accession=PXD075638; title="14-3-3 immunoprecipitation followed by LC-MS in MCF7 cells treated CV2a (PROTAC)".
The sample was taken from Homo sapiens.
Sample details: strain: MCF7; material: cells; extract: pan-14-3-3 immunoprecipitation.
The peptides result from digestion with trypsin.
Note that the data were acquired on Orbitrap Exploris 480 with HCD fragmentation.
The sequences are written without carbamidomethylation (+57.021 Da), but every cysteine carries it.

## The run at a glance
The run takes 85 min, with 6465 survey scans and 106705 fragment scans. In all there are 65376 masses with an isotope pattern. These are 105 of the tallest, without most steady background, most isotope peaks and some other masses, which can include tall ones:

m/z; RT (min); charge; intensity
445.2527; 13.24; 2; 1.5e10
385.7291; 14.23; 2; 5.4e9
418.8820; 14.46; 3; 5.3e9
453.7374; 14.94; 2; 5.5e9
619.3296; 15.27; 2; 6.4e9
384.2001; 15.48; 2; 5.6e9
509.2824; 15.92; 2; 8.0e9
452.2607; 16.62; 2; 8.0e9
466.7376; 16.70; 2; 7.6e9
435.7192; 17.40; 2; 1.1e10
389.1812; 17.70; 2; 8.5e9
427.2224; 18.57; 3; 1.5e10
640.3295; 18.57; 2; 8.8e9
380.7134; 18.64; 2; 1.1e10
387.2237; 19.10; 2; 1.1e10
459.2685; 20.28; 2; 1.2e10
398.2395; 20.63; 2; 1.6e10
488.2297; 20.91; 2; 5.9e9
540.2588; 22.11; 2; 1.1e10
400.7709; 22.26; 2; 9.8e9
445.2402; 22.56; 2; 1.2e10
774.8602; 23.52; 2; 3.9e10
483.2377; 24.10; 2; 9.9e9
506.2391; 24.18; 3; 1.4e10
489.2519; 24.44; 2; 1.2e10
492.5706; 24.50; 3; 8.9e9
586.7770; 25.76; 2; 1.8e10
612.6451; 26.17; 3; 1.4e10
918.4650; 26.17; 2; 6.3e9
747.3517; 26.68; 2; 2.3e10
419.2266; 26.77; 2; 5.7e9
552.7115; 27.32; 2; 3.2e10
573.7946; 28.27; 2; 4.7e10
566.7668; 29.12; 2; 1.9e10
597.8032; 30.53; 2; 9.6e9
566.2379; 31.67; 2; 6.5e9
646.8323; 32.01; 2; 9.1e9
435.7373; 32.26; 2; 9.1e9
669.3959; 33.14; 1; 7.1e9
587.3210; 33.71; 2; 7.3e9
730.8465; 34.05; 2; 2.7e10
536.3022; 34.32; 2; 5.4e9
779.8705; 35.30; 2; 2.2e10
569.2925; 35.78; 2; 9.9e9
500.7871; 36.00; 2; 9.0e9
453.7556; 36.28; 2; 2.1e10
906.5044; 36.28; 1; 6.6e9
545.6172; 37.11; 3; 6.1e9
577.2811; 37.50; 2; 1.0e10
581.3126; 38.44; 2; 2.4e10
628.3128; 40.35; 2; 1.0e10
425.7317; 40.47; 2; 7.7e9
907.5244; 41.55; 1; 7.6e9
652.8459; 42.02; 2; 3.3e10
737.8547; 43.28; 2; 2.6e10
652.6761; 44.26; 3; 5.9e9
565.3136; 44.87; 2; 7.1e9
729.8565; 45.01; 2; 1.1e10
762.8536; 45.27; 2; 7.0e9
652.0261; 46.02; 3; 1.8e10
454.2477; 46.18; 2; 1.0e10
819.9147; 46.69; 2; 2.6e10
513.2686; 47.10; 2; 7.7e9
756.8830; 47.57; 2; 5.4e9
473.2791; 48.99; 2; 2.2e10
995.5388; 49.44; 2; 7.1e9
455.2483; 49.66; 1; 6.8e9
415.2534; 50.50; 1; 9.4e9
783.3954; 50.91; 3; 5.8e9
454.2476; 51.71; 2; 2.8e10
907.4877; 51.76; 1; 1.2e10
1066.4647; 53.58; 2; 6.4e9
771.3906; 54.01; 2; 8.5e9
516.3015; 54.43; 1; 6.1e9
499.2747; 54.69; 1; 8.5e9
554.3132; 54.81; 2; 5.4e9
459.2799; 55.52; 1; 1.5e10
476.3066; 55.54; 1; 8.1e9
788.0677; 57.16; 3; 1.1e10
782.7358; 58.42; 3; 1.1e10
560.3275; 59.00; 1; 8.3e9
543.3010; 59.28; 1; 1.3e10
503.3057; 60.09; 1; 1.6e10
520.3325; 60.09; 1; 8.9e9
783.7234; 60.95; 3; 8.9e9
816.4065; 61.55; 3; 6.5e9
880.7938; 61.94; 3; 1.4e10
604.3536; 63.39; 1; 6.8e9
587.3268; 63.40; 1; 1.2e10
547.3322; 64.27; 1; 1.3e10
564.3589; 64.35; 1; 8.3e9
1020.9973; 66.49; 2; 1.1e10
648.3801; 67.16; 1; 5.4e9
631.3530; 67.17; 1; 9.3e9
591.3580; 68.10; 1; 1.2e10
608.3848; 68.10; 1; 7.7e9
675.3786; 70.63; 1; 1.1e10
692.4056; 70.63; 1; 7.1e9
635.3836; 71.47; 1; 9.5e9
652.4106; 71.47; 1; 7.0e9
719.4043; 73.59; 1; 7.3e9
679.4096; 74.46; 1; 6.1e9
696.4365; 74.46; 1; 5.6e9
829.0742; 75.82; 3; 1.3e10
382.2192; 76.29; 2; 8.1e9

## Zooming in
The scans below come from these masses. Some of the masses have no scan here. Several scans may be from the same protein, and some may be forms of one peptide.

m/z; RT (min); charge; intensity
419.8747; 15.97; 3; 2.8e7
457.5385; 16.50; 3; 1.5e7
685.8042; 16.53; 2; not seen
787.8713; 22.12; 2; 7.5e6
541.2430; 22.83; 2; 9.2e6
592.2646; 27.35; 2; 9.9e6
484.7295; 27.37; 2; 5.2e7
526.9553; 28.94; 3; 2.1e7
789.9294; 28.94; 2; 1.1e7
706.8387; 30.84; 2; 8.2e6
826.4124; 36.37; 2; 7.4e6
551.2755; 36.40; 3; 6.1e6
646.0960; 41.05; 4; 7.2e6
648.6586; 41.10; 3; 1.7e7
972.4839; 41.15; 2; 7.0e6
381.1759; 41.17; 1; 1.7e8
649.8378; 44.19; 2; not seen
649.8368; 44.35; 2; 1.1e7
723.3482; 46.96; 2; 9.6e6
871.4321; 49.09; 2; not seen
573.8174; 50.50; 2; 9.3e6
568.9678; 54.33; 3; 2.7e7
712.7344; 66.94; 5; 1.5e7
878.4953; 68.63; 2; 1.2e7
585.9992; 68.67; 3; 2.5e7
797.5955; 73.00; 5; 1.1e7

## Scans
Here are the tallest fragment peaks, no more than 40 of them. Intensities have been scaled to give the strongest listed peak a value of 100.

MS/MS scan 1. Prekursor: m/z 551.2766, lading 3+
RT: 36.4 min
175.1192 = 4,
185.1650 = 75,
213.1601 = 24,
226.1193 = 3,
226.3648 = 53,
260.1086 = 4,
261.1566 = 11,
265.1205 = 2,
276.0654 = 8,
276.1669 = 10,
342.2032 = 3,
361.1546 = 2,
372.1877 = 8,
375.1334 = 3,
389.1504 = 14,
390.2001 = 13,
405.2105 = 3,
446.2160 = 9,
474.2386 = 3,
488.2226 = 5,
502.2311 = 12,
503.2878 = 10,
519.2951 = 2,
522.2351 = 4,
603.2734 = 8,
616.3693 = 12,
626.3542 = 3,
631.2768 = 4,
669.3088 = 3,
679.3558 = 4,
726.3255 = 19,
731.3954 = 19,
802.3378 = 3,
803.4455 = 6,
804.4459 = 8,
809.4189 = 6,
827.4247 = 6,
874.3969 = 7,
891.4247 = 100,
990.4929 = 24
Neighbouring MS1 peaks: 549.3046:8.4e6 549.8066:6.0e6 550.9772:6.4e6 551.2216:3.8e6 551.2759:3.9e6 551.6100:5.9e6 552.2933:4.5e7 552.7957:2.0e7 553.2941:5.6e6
Labelled peaks: [(175.1192, "y_1"), (276.1669, "y_2"), (405.2105, "b_8-18^2"), (522.2351, "y_4"), (626.3542, "b_6"), (669.3088, "y_5"), (726.3255, "y_6"), (809.4189, "b_8-18"), (827.4247, "b_8")]
First choice: KPEGTINSVGFMDTR (highly likely)
Source protein: Signal-induced proliferation-associated 1-like protein 1 (SIPA1L1, O43166)

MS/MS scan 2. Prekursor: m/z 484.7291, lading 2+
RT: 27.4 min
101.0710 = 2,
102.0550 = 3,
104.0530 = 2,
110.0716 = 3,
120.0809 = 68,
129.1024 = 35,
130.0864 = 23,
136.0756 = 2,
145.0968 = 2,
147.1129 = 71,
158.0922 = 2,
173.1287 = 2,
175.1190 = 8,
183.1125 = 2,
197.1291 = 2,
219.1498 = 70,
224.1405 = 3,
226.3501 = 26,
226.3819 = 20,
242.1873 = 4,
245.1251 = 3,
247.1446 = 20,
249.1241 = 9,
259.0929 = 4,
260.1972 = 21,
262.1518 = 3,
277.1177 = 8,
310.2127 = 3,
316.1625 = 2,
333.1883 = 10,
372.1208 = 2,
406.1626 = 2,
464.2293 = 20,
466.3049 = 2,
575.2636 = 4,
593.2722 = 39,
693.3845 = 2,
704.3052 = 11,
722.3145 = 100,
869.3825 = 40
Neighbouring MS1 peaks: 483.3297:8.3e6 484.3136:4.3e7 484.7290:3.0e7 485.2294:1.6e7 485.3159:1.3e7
Labelled peaks: [(102.0550, "immonium E"), (104.0530, "immonium M"), (120.0809, "immonium F"), (158.0922, "y_1-17"), (175.1190, "y_1"), (219.1498, "a_2"), (245.1251, "y_2-17"), (247.1446, "b_2"), (249.1241, "internal-FE-28"), (259.0929, "internal-EE"), (262.1518, "y_2"), (277.1177, "internal-FE"), (316.1625, "y_3-17"), (333.1883, "y_3"), (406.1626, "internal-FEE"), (464.2293, "y_4"), (575.2636, "y_5-18"), (593.2722, "y_5"), (704.3052, "y_6-18"), (722.3145, "y_6"), (869.3825, "y_7")]
First choice: VFEEMASR (almost certain)
Source protein: Glucocorticoid-induced transcript 1 protein (GLCCI1, Q86VQ1)

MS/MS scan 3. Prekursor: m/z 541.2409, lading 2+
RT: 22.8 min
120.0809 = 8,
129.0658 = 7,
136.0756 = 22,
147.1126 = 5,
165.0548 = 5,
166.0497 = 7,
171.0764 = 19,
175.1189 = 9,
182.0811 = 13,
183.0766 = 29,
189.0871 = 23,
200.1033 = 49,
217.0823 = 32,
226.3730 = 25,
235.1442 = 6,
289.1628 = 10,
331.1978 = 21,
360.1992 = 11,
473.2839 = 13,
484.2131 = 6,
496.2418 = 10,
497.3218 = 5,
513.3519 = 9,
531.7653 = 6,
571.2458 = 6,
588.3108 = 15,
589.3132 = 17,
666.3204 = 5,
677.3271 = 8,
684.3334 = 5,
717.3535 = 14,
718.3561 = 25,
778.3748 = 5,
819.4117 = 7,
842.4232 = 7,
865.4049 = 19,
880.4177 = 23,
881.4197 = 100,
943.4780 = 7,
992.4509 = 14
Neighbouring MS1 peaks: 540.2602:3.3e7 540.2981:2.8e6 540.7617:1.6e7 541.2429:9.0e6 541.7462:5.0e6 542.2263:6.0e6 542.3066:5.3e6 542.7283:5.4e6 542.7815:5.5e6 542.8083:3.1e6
Labelled peaks: [(136.0756, "immonium Y"), (182.0811, "y_1"), (189.0871, "a_2"), (217.0823, "b_2"), (677.3271, "y_6"), (778.3748, "y_7"), (865.4049, "y_8")]
First choice: TDSTGTHSLY (highly likely)
Source protein: Signal-induced proliferation-associated 1-like protein 1 (SIPA1L1, O43166) (or a close relative)

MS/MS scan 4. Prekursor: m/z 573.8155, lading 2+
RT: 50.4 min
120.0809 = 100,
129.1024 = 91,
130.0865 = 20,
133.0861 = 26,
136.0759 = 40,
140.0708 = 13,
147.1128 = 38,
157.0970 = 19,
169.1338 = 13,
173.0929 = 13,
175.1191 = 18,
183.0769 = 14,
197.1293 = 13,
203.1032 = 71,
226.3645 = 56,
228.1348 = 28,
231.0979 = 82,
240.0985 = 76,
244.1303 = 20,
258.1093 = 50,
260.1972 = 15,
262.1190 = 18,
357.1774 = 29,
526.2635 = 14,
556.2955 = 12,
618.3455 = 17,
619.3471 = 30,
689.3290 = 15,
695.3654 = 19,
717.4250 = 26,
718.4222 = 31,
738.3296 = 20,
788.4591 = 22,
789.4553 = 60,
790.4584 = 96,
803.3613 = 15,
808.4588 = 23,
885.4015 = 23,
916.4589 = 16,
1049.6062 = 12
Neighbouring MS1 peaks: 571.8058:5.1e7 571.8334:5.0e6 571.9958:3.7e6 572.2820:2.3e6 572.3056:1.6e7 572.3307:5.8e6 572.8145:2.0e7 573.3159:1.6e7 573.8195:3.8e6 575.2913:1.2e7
Labelled peaks: no assignments
First choice: unknown

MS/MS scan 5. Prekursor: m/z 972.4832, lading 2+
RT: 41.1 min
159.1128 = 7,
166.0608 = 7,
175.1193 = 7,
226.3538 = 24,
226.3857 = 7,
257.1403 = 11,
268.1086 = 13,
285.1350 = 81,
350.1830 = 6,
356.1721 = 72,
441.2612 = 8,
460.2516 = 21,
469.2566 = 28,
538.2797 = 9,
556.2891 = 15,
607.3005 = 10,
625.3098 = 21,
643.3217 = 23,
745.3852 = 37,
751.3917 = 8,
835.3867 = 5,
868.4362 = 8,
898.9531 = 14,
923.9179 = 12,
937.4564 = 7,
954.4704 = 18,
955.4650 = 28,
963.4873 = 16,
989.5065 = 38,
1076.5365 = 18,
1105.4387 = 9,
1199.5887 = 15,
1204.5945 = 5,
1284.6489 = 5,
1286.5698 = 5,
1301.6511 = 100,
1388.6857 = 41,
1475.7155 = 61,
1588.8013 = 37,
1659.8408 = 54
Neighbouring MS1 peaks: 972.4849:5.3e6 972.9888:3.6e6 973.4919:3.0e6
Labelled peaks: [(175.1193, "y_1"), (257.1403, "a_2"), (285.1350, "b_2"), (356.1721, "b_3"), (441.2612, "a_4"), (460.2516, "y_4"), (469.2566, "b_4"), (538.2797, "b_5-18"), (556.2891, "b_5"), (625.3098, "b_6-18"), (643.3217, "b_6"), (745.3852, "y_7"), (868.4362, "b_8"), (898.9531, "y_17^2"), (937.4564, "b_9-18"), (955.4650, "b_9"), (963.4873, "precursor-18^2"), (989.5065, "y_9"), (1076.5365, "y_10"), (1199.5887, "b_11"), (1204.5945, "y_11"), (1301.6511, "y_12"), (1388.6857, "y_13"), (1475.7155, "y_14"), (1588.8013, "y_15"), (1659.8408, "y_16")]
First choice: FHALSSPQSPFPSTPTSR (almost certain)
Source protein: Signal-induced proliferation-associated 1-like protein 1 (SIPA1L1, O43166)

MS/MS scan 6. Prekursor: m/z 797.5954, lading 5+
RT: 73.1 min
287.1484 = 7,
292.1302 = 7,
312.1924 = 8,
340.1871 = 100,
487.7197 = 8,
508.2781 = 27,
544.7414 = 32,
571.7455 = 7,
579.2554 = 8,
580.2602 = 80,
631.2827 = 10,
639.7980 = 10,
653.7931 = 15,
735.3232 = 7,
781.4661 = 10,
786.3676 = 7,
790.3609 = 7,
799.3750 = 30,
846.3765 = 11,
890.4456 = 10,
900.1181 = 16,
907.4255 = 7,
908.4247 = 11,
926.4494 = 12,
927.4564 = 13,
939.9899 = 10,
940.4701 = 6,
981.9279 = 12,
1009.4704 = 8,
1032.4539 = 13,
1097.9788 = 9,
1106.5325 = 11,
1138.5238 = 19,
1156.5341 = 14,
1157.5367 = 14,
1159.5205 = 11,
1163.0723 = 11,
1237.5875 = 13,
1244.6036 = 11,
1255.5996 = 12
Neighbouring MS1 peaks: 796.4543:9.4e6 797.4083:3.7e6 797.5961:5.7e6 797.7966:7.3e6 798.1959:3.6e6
Labelled peaks: no assignments
First choice: no peptide assigned

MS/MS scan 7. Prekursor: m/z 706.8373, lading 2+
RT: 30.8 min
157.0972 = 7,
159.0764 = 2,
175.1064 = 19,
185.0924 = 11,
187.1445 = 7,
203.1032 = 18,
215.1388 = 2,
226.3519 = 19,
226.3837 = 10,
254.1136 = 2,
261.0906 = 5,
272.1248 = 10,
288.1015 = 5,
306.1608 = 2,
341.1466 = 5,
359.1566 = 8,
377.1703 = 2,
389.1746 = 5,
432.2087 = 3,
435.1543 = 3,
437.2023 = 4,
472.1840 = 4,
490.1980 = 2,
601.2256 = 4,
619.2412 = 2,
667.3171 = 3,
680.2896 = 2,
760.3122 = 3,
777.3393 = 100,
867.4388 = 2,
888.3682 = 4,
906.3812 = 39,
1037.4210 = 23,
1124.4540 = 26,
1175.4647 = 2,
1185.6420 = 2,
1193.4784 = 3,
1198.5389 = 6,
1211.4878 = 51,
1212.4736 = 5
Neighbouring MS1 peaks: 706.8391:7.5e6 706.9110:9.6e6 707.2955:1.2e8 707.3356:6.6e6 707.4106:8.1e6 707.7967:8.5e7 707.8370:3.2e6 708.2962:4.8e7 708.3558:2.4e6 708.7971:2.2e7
Labelled peaks: [(187.1445, "a_2"), (215.1388, "b_2"), (667.3171, "y_5"), (867.4388, "y_7"), (1198.5389, "y_10")]
First choice: TLSDESIYNSQR (highly likely)
Source protein: Signal-induced proliferation-associated 1-like protein 1 (SIPA1L1, O43166)
Apparently also in the isolation window: TTSSMEPNEMMR, 2+, precursor 707.29. Ions: b_2 203.1032, y_2 306.1608, y_3 437.2023, y_5 680.2896, y_6 777.3393, y_7 906.3812, y_8 1037.4210, y_9 1124.4540, y_10 1211.4878

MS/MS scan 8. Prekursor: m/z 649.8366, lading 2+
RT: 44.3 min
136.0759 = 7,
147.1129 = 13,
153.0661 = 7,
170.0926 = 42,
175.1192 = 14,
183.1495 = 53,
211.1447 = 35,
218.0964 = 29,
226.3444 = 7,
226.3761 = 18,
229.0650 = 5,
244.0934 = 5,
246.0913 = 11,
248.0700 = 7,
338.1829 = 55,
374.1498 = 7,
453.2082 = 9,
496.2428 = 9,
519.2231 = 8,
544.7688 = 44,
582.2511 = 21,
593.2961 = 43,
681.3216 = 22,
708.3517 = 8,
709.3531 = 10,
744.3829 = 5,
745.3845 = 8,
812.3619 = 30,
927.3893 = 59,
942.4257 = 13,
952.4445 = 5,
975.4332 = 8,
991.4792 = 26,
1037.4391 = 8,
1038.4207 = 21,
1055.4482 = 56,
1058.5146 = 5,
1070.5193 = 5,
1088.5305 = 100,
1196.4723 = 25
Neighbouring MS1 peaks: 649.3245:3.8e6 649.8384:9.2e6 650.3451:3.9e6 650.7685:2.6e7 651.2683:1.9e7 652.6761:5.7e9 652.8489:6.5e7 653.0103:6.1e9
Labelled peaks: [(147.1129, "y_1"), (183.1495, "a_2"), (211.1447, "b_2"), (496.2428, "y_8^2"), (544.7688, "y_9^2"), (593.2961, "y_10^2"), (991.4792, "y_8"), (1070.5193, "y_9-18"), (1088.5305, "y_9")]
First choice: LPPPEEEMTKK (more likely than not)

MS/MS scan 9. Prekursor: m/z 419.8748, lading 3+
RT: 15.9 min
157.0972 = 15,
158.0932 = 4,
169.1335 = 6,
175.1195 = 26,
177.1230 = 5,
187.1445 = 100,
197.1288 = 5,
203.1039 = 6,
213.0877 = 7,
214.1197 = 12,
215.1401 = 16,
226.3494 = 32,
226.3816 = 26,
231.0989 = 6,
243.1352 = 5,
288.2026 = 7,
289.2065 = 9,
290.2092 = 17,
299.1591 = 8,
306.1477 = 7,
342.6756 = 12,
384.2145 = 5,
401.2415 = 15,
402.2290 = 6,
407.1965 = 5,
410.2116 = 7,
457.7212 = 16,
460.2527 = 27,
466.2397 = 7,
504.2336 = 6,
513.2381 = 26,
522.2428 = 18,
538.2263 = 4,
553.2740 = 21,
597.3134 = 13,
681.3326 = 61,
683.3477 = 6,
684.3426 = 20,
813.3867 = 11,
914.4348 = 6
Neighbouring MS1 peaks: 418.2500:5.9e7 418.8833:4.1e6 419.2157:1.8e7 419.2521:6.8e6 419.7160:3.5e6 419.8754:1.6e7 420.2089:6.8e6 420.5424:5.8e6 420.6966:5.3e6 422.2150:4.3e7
Labelled peaks: [(158.0932, "y_1-17"), (175.1195, "y_1"), (187.1445, "a_2"), (197.1288, "b_2-18"), (203.1039, "internal-ET-28"), (213.0877, "internal-ET-18"), (215.1401, "b_2"), (231.0989, "internal-ET"), (243.1352, "internal-LE"), (299.1591, "y_5^2"), (342.6756, "y_6^2"), (407.1965, "y_7^2"), (457.7212, "y_8^2"), (460.2527, "y_4"), (513.2381, "y_9-18^2"), (522.2428, "y_9^2"), (597.3134, "y_5"), (684.3426, "y_6"), (813.3867, "y_7"), (914.4348, "y_8")]
First choice: TLETESHGLDR (almost certain)
Source protein: Signal-induced proliferation-associated 1-like protein 1 (SIPA1L1, O43166)
Apparently also in the isolation window: GVGASGSFR, 2+, precursor 419.22. Ions: b_2 157.0972, b_3 214.1197, y_4 466.2397, y_5 553.2740, y_7 681.3326

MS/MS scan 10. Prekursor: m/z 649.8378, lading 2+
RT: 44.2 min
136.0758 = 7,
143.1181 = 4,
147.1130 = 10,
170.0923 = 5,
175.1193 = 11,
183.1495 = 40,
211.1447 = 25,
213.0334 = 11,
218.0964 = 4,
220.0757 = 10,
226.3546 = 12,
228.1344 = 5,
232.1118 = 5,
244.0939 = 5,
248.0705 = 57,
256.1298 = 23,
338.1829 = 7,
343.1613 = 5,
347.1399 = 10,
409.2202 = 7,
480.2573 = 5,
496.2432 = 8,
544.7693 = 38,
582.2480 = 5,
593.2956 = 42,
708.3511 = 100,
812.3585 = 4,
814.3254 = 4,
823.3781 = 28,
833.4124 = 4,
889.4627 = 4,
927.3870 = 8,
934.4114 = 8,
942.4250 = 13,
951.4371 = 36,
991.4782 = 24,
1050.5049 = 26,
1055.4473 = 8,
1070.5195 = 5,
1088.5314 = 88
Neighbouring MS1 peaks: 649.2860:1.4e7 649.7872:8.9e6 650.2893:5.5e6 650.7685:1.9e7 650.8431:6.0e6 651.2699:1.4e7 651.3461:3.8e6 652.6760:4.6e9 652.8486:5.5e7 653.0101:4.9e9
Labelled peaks: [(147.1130, "y_1"), (183.1495, "a_2"), (211.1447, "b_2"), (496.2432, "y_8^2"), (544.7693, "y_9^2"), (593.2956, "y_10^2"), (991.4782, "y_8"), (1070.5195, "y_9-18"), (1088.5314, "y_9")]
First choice: LPPPEEEMTKK (more likely than not)

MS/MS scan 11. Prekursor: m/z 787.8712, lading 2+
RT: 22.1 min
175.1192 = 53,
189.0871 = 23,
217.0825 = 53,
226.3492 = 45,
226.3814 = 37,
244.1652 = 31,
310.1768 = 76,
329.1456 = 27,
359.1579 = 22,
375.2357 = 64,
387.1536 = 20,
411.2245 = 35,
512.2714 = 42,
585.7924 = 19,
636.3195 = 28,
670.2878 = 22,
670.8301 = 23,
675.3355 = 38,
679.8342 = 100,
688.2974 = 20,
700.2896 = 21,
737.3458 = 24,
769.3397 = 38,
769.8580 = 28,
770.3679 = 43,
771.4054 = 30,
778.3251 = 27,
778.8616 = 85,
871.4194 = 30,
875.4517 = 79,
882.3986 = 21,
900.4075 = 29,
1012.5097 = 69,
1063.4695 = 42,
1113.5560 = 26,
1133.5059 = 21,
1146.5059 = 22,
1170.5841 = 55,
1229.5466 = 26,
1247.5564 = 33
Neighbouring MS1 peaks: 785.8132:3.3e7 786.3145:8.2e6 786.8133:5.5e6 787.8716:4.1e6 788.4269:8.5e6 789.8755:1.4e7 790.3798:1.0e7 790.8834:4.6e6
Against scan 3, this peptide measures about 493.26 Da heavier. The peaks in common include that scan's b_2. Moved by the same mass: scan 3's y_1 to 675.3355 (y_5 here), y_6 to 1170.5841 (y_10 here).
Labelled peaks: [(189.0871, "a_2"), (217.0825, "b_2"), (310.1768, "y_2"), (387.1536, "b_4-18"), (411.2245, "y_3"), (512.2714, "y_4"), (585.7924, "y_10^2"), (636.3195, "y_11^2"), (670.8301, "y_12-18^2"), (675.3355, "y_5"), (679.8342, "y_12^2"), (700.2896, "b_7"), (737.3458, "y_13^2"), (778.8616, "precursor-18^2"), (875.4517, "y_7"), (882.3986, "b_9-18"), (900.4075, "b_9"), (1012.5097, "y_8"), (1063.4695, "b_10"), (1113.5560, "y_9"), (1146.5059, "b_11-18"), (1170.5841, "y_10"), (1247.5564, "b_12-18")]
First choice: TDSTGTHSLYTTYK (almost certain)
Source protein: Signal-induced proliferation-associated 1-like protein 1 (SIPA1L1, O43166) (or a close relative)

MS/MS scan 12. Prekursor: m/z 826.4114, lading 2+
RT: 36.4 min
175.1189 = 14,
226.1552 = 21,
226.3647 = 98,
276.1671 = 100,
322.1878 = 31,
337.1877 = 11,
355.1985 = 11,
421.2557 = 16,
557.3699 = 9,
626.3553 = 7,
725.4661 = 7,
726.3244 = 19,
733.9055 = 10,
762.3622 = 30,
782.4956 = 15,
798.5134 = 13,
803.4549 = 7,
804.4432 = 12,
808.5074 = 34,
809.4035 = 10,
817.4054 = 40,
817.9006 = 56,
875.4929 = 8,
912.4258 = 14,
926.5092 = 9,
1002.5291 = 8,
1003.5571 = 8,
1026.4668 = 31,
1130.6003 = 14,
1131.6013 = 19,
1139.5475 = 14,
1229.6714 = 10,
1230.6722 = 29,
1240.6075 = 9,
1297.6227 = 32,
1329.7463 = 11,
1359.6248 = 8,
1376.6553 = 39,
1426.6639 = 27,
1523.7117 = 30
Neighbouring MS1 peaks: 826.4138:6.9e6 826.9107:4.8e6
Same neutral mass as scan 1, at another charge and at about the same time. Recurring here: that scan's b_6, y_1, y_2 and y_6.
Labelled peaks: [(175.1189, "y_1"), (226.1552, "b_2"), (276.1671, "y_2"), (337.1877, "b_3-18"), (355.1985, "b_3"), (626.3553, "b_6"), (726.3244, "y_6"), (762.3622, "y_14^2"), (817.4054, "precursor-18^2"), (817.9006, "precursor-17^2"), (912.4258, "y_8"), (1026.4668, "y_9"), (1139.5475, "y_10"), (1240.6075, "y_11"), (1297.6227, "y_12"), (1359.6248, "b_13-17"), (1376.6553, "b_13"), (1426.6639, "y_13"), (1523.7117, "y_14")]
First choice: KPEGTINSVGFMDTR (almost certain)
Source protein: Signal-induced proliferation-associated 1-like protein 1 (SIPA1L1, O43166)

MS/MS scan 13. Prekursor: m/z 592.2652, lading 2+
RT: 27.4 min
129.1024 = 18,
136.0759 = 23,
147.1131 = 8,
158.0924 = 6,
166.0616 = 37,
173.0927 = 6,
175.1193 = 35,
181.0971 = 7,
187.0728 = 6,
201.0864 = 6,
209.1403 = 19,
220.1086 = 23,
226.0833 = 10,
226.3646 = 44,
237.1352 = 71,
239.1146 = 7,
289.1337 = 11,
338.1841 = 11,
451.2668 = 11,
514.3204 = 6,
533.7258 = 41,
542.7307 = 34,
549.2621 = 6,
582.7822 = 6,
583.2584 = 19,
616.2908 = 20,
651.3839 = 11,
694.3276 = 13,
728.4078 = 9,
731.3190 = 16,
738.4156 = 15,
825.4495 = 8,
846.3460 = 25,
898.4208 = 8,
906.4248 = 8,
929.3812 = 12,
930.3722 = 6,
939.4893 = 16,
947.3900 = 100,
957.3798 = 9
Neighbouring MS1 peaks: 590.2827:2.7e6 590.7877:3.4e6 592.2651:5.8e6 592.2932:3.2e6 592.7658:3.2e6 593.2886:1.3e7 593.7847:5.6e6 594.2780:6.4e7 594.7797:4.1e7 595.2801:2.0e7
Labelled peaks: [(136.0759, "immonium Y"), (158.0924, "y_1-17"), (175.1193, "y_1"), (209.1403, "a_2"), (237.1352, "b_2"), (239.1146, "internal-HT"), (289.1337, "y_2-17"), (338.1841, "b_3"), (533.7258, "y_8-18^2"), (542.7307, "y_8^2"), (583.2584, "precursor-18^2"), (616.2908, "y_4"), (731.3190, "y_5"), (846.3460, "y_6"), (929.3812, "y_7-18"), (930.3722, "y_7-17"), (947.3900, "y_7")]
First choice: VHTDDFYMR (almost certain)
Source protein: Signal-induced proliferation-associated 1-like protein 1 (SIPA1L1, O43166)

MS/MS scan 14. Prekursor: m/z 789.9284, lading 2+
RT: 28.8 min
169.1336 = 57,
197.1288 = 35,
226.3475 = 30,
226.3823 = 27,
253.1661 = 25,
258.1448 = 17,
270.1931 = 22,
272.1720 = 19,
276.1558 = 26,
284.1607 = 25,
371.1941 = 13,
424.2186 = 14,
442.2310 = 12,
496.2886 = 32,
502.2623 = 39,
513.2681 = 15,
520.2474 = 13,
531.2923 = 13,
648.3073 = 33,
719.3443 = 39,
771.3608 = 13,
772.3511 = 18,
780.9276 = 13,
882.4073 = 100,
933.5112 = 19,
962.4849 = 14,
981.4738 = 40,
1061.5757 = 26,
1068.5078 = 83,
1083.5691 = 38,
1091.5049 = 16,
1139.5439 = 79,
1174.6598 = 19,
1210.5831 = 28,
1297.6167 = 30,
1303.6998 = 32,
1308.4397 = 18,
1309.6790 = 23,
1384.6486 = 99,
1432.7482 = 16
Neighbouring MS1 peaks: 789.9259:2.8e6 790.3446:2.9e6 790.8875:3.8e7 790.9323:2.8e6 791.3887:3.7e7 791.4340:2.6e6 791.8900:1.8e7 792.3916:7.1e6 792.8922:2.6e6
Labelled peaks: [(253.1661, "b_2-17"), (258.1448, "y_2-18"), (270.1931, "b_2"), (276.1558, "y_2"), (371.1941, "internal-QLE"), (496.2886, "b_4"), (531.2923, "b_10^2"), (780.9276, "precursor-18^2"), (933.5112, "b_9"), (1061.5757, "b_10"), (1083.5691, "y_10"), (1174.6598, "b_11"), (1303.6998, "b_12"), (1432.7482, "b_13")]
First choice: LRPEPPGSVQLEEK (almost certain)
Source protein: Isoform 2 of Phosphatidate phosphatase LPIN3 (LPIN3, Q9BQK8-2)

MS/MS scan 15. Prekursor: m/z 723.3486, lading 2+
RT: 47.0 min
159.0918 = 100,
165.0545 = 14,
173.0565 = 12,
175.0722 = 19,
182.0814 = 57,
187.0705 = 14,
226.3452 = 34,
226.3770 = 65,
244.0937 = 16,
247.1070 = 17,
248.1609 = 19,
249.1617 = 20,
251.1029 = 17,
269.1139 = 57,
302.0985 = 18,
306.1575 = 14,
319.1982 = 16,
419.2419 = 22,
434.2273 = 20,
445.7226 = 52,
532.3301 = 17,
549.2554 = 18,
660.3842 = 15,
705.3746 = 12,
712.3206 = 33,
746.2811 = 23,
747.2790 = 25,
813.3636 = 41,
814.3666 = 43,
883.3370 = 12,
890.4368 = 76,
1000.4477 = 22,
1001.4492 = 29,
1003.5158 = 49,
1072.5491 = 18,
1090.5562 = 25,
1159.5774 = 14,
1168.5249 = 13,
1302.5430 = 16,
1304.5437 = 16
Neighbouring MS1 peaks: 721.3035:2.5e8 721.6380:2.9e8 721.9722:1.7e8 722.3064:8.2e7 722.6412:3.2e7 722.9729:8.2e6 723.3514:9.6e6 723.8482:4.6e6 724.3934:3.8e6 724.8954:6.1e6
Labelled peaks: [(182.0814, "y_1"), (251.1029, "y_2-18"), (269.1139, "y_2"), (306.1575, "b_3"), (419.2419, "b_4"), (445.7226, "b_8^2"), (532.3301, "b_5"), (660.3842, "b_6"), (890.4368, "b_8"), (1003.5158, "b_9"), (1072.5491, "b_10-18"), (1090.5562, "b_10"), (1159.5774, "b_11-18")]
First choice: PAHLLQDDISSSY (almost certain)
Source protein: Stearoyl-CoA desaturase (SCD, O00767)

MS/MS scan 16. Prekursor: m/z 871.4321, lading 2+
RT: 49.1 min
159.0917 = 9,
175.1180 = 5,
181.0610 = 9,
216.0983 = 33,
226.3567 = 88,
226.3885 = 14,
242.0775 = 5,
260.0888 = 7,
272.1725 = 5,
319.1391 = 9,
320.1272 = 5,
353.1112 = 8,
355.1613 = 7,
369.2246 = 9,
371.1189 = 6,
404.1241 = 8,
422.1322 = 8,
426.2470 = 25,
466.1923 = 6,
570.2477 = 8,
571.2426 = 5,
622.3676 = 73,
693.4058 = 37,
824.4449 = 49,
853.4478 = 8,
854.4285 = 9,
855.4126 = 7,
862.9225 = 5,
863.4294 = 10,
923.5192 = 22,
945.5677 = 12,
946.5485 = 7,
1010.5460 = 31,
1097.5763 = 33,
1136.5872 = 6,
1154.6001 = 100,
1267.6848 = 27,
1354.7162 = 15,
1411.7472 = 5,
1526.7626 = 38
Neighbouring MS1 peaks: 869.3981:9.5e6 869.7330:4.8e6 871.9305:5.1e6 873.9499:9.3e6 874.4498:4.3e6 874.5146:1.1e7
Labelled peaks: [(175.1180, "y_1"), (216.0983, "b_2"), (242.0775, "internal-N(deam)GS-18"), (260.0888, "internal-N(deam)GS"), (272.1725, "y_2"), (369.2246, "y_3"), (371.1189, "b_4-17"), (426.2470, "y_4"), (570.2477, "b_6-18"), (622.3676, "y_6"), (693.4058, "y_7"), (824.4449, "y_8"), (862.9225, "precursor-17^2"), (863.4294, "precursor-17^2 13C"), (923.5192, "y_9"), (1010.5460, "y_10"), (1097.5763, "y_11"), (1136.5872, "y_12-18"), (1154.6001, "y_12"), (1267.6848, "y_13"), (1354.7162, "y_14"), (1411.7472, "y_15"), (1526.7626, "y_16")]
First choice: SQN(deam)GSLGSSVMAPVGPPR (almost certain)
Source protein: Signal-induced proliferation-associated 1-like protein 1 (SIPA1L1, O43166)

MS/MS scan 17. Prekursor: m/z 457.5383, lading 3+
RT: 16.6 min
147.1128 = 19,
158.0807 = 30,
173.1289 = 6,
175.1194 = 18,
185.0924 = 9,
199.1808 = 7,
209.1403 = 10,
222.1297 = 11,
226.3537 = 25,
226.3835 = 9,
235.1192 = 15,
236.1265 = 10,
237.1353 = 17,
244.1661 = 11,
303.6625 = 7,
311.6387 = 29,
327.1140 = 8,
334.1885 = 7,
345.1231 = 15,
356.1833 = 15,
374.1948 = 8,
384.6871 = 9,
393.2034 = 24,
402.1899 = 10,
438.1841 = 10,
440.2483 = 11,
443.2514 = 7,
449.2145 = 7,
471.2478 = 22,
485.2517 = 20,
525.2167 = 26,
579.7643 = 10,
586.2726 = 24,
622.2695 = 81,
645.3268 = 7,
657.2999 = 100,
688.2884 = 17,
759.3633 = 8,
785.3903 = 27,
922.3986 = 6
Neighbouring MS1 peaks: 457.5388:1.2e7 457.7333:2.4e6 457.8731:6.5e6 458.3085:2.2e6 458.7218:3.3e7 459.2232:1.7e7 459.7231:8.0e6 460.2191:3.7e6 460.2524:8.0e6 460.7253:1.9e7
Labelled peaks: [(147.1128, "y_1"), (185.0924, "a_2"), (311.6387, "y_5^2"), (327.1140, "internal-PSC-18"), (334.1885, "internal-PHV"), (345.1231, "internal-PSC"), (374.1948, "internal-HVH"), (438.1841, "y_3"), (449.2145, "b_4"), (471.2478, "internal-PHVH"), (525.2167, "y_4"), (579.7643, "y_9^2"), (586.2726, "b_5"), (622.2695, "y_5"), (922.3986, "y_7")]
First choice: DPHVHYPSCMK (almost certain)
Source protein: Glucocorticoid-induced transcript 1 protein (GLCCI1, Q86VQ1)

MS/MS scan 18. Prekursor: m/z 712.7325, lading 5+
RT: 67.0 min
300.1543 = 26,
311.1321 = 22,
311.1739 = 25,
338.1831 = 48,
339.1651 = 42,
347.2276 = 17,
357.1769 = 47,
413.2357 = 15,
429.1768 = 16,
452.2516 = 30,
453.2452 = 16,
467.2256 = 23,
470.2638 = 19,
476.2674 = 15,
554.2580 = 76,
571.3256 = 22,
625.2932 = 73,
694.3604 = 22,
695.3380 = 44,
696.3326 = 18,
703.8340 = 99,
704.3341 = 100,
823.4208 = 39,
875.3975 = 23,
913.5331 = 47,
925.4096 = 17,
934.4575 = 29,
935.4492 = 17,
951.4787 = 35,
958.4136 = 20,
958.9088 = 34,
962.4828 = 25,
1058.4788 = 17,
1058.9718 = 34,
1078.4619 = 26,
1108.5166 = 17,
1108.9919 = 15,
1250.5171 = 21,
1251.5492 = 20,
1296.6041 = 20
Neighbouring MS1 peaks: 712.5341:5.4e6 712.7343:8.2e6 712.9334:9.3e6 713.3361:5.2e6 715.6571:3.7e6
Labelled peaks: [(338.1831, "y_2"), (339.1651, "b_3-18"), (357.1769, "b_3"), (452.2516, "b_4-18"), (467.2256, "y_3"), (470.2638, "b_4"), (554.2580, "y_4"), (625.2932, "y_5"), (875.3975, "y_7"), (1078.4619, "y_17-17^2"), (1250.5171, "y_10")]
First choice: ENILVSLGAVGEGFHNYHHSFPYDYSASEYR isolated at M+1 (more likely than not); alternatively ENILVSLGAVGEGFHN(deam)YHHSFPYDYSASEYR (less likely)
A deamidated peptide is hard to tell from a heavier isotope of the unmodified one.
Source protein: Stearoyl-CoA desaturase (SCD, O00767)

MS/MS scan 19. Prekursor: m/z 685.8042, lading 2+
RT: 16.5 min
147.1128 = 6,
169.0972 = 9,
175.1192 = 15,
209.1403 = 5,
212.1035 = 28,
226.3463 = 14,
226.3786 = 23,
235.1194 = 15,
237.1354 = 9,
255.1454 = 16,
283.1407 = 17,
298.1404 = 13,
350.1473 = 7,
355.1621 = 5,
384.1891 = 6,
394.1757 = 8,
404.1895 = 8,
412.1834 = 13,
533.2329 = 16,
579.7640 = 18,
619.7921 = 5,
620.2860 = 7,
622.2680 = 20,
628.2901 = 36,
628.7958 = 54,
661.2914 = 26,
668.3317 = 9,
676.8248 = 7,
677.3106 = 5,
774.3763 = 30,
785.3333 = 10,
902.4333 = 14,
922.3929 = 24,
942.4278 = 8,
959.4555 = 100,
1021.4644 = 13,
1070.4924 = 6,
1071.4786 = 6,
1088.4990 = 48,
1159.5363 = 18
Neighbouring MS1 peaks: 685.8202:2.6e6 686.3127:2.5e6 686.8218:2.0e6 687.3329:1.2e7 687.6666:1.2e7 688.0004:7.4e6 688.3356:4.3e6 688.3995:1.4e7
The same neutral mass as scan 17, at another charge and at about the same time. The peaks in common include that scan's y_1, y_5, y_7 and y_9^2.
Labelled peaks: [(147.1128, "y_1"), (350.1473, "b_3"), (579.7640, "y_9^2"), (622.2680, "y_5"), (628.2901, "y_10^2"), (628.7958, "y_10^2 13C"), (785.3333, "y_6"), (922.3929, "y_7"), (1021.4644, "y_8")]
First choice: DPHVHYPSCMK (almost certain)
Source protein: Glucocorticoid-induced transcript 1 protein (GLCCI1, Q86VQ1)
Apparently also in the isolation window: GGPAEGQLQENDR, 2+, precursor 685.82. Ions: y_1 175.1192, b_3 212.1035, b_4 283.1407, y_3 404.1895, b_5 412.1834, y_4 533.2329, y_5 661.2914, y_6 774.3763, y_7 902.4333, y_8 959.4555, y_9 1088.4990, y_10 1159.5363

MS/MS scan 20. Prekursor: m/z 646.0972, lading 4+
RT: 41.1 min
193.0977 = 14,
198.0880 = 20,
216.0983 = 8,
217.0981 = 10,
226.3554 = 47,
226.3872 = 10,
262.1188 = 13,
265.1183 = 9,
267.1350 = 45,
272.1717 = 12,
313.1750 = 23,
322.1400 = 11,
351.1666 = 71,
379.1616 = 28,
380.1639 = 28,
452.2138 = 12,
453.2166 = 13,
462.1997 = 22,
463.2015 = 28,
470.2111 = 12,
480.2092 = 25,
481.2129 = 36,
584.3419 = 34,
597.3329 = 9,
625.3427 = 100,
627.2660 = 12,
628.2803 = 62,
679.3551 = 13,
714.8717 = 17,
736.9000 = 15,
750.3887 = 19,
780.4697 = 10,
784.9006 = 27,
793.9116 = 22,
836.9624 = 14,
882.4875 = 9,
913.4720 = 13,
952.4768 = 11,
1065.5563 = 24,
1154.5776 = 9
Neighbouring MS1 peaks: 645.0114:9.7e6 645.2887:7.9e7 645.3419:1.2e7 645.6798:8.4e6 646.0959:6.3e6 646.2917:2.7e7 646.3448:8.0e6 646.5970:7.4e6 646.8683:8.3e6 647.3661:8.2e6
Labelled peaks: [(313.1750, "y_7^2"), (625.3427, "y_7"), (679.3551, "b_14^2"), (714.8717, "b_15^2"), (750.3887, "b_16^2"), (784.9006, "b_17-18^2"), (793.9116, "b_17^2"), (882.4875, "y_10"), (913.4720, "b_20-18^2"), (1065.5563, "y_12-17")]
First choice: GSQHSPTRPPVAAAAASLGSLPGPGAAR (about even)
Source protein: Glucocorticoid-induced transcript 1 protein (GLCCI1, Q86VQ1), if the peptide is right

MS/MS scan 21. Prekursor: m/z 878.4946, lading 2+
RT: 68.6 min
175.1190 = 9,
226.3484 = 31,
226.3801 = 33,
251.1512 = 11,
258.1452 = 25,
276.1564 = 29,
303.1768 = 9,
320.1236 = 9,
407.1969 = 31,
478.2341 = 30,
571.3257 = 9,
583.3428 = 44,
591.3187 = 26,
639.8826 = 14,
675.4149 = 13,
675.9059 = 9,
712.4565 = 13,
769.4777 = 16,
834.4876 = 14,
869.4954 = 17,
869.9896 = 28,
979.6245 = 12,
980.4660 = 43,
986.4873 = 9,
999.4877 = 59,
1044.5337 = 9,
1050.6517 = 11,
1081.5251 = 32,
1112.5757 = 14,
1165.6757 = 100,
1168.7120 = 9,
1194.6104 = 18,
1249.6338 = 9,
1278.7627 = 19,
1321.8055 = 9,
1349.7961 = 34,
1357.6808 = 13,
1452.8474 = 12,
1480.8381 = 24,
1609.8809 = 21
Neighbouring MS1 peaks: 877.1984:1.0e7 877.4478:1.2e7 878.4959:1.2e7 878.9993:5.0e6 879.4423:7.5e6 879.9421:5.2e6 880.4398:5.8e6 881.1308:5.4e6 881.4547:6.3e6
Labelled peaks: [(258.1452, "y_2-18"), (276.1564, "y_2"), (407.1969, "y_3"), (478.2341, "y_4"), (583.3428, "b_11^2"), (591.3187, "y_5"), (639.8826, "b_12^2"), (712.4565, "b_6"), (769.4777, "b_7"), (869.4954, "precursor-18^2"), (869.9896, "precursor-17^2"), (1044.5337, "y_10"), (1050.6517, "b_10"), (1165.6757, "b_11"), (1278.7627, "b_12"), (1321.8055, "a_13"), (1349.7961, "b_13"), (1452.8474, "a_14"), (1480.8381, "b_14"), (1609.8809, "b_15")]
First choice: RPVVLFGPIADIAMEK (almost certain)
Source protein: Tight junction protein 2 (TJP2, Q9UDY2)

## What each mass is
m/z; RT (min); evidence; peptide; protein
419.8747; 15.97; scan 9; TLETESHGLDR; SIPA1L1
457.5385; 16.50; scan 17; DPHVHYPSCMK; GLCCI1
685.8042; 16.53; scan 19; DPHVHYPSCMK; GLCCI1
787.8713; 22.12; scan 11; TDSTGTHSLYTTYK; SIPA1L1 (or a close relative)
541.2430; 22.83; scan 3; TDSTGTHSLY; SIPA1L1 (or a close relative)
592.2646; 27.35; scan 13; VHTDDFYMR; SIPA1L1
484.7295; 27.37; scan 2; VFEEMASR; GLCCI1
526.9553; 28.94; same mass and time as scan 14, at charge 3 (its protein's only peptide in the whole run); LRPEPPGSVQLEEK; LPIN3 (rests on one peptide)
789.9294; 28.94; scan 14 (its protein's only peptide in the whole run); LRPEPPGSVQLEEK; LPIN3 (rests on one peptide)
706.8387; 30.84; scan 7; TLSDESIYNSQR; SIPA1L1
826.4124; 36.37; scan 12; KPEGTINSVGFMDTR; SIPA1L1
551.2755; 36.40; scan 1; KPEGTINSVGFMDTR; SIPA1L1
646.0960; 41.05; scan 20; GSQHSPTRPPVAAAAASLGSLPGPGAAR (uncertain); GLCCI1, if the peptide is right
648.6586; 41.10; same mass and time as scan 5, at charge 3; FHALSSPQSPFPSTPTSR; SIPA1L1
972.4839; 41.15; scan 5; FHALSSPQSPFPSTPTSR; SIPA1L1
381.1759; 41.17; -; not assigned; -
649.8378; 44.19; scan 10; LPPPEEEMTKK (uncertain); -
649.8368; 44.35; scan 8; LPPPEEEMTKK (uncertain); -
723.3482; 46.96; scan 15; PAHLLQDDISSSY; SCD
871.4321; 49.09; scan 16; SQN(deam)GSLGSSVMAPVGPPR; SIPA1L1
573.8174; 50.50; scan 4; not assigned; -
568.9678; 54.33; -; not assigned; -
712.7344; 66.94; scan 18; ENILVSLGAVGEGFHNYHHSFPYDYSASEYR isolated at M+1 (uncertain); SCD
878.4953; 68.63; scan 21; RPVVLFGPIADIAMEK; TJP2
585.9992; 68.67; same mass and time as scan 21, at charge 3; RPVVLFGPIADIAMEK; TJP2
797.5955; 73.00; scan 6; not assigned; -

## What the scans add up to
- Scans 1, 3, 5, 7, 9, 11, 12, 13 and 16: 8 peptides of Signal-induced proliferation-associated 1-like protein 1 (SIPA1L1, O43166). These scans cover residues 29-37, 41-58, 665-678, 1376-1386, 1489-1503, 1560-1577 and 1583-1594 of its 1804 residues. 2 of the peptides could also come from a close relative.
- Scans 2, 17 and 19: 2 peptides of Glucocorticoid-induced transcript 1 protein (GLCCI1, Q86VQ1). These scans cover residues 188-198 and 428-435 of its 547 residues. Scan 20 may belong here too.
- Scans 15 and 18: 2 peptides of Stearoyl-CoA desaturase (SCD, O00767). These scans cover residues 2-14 and 284-314 of its 359 residues.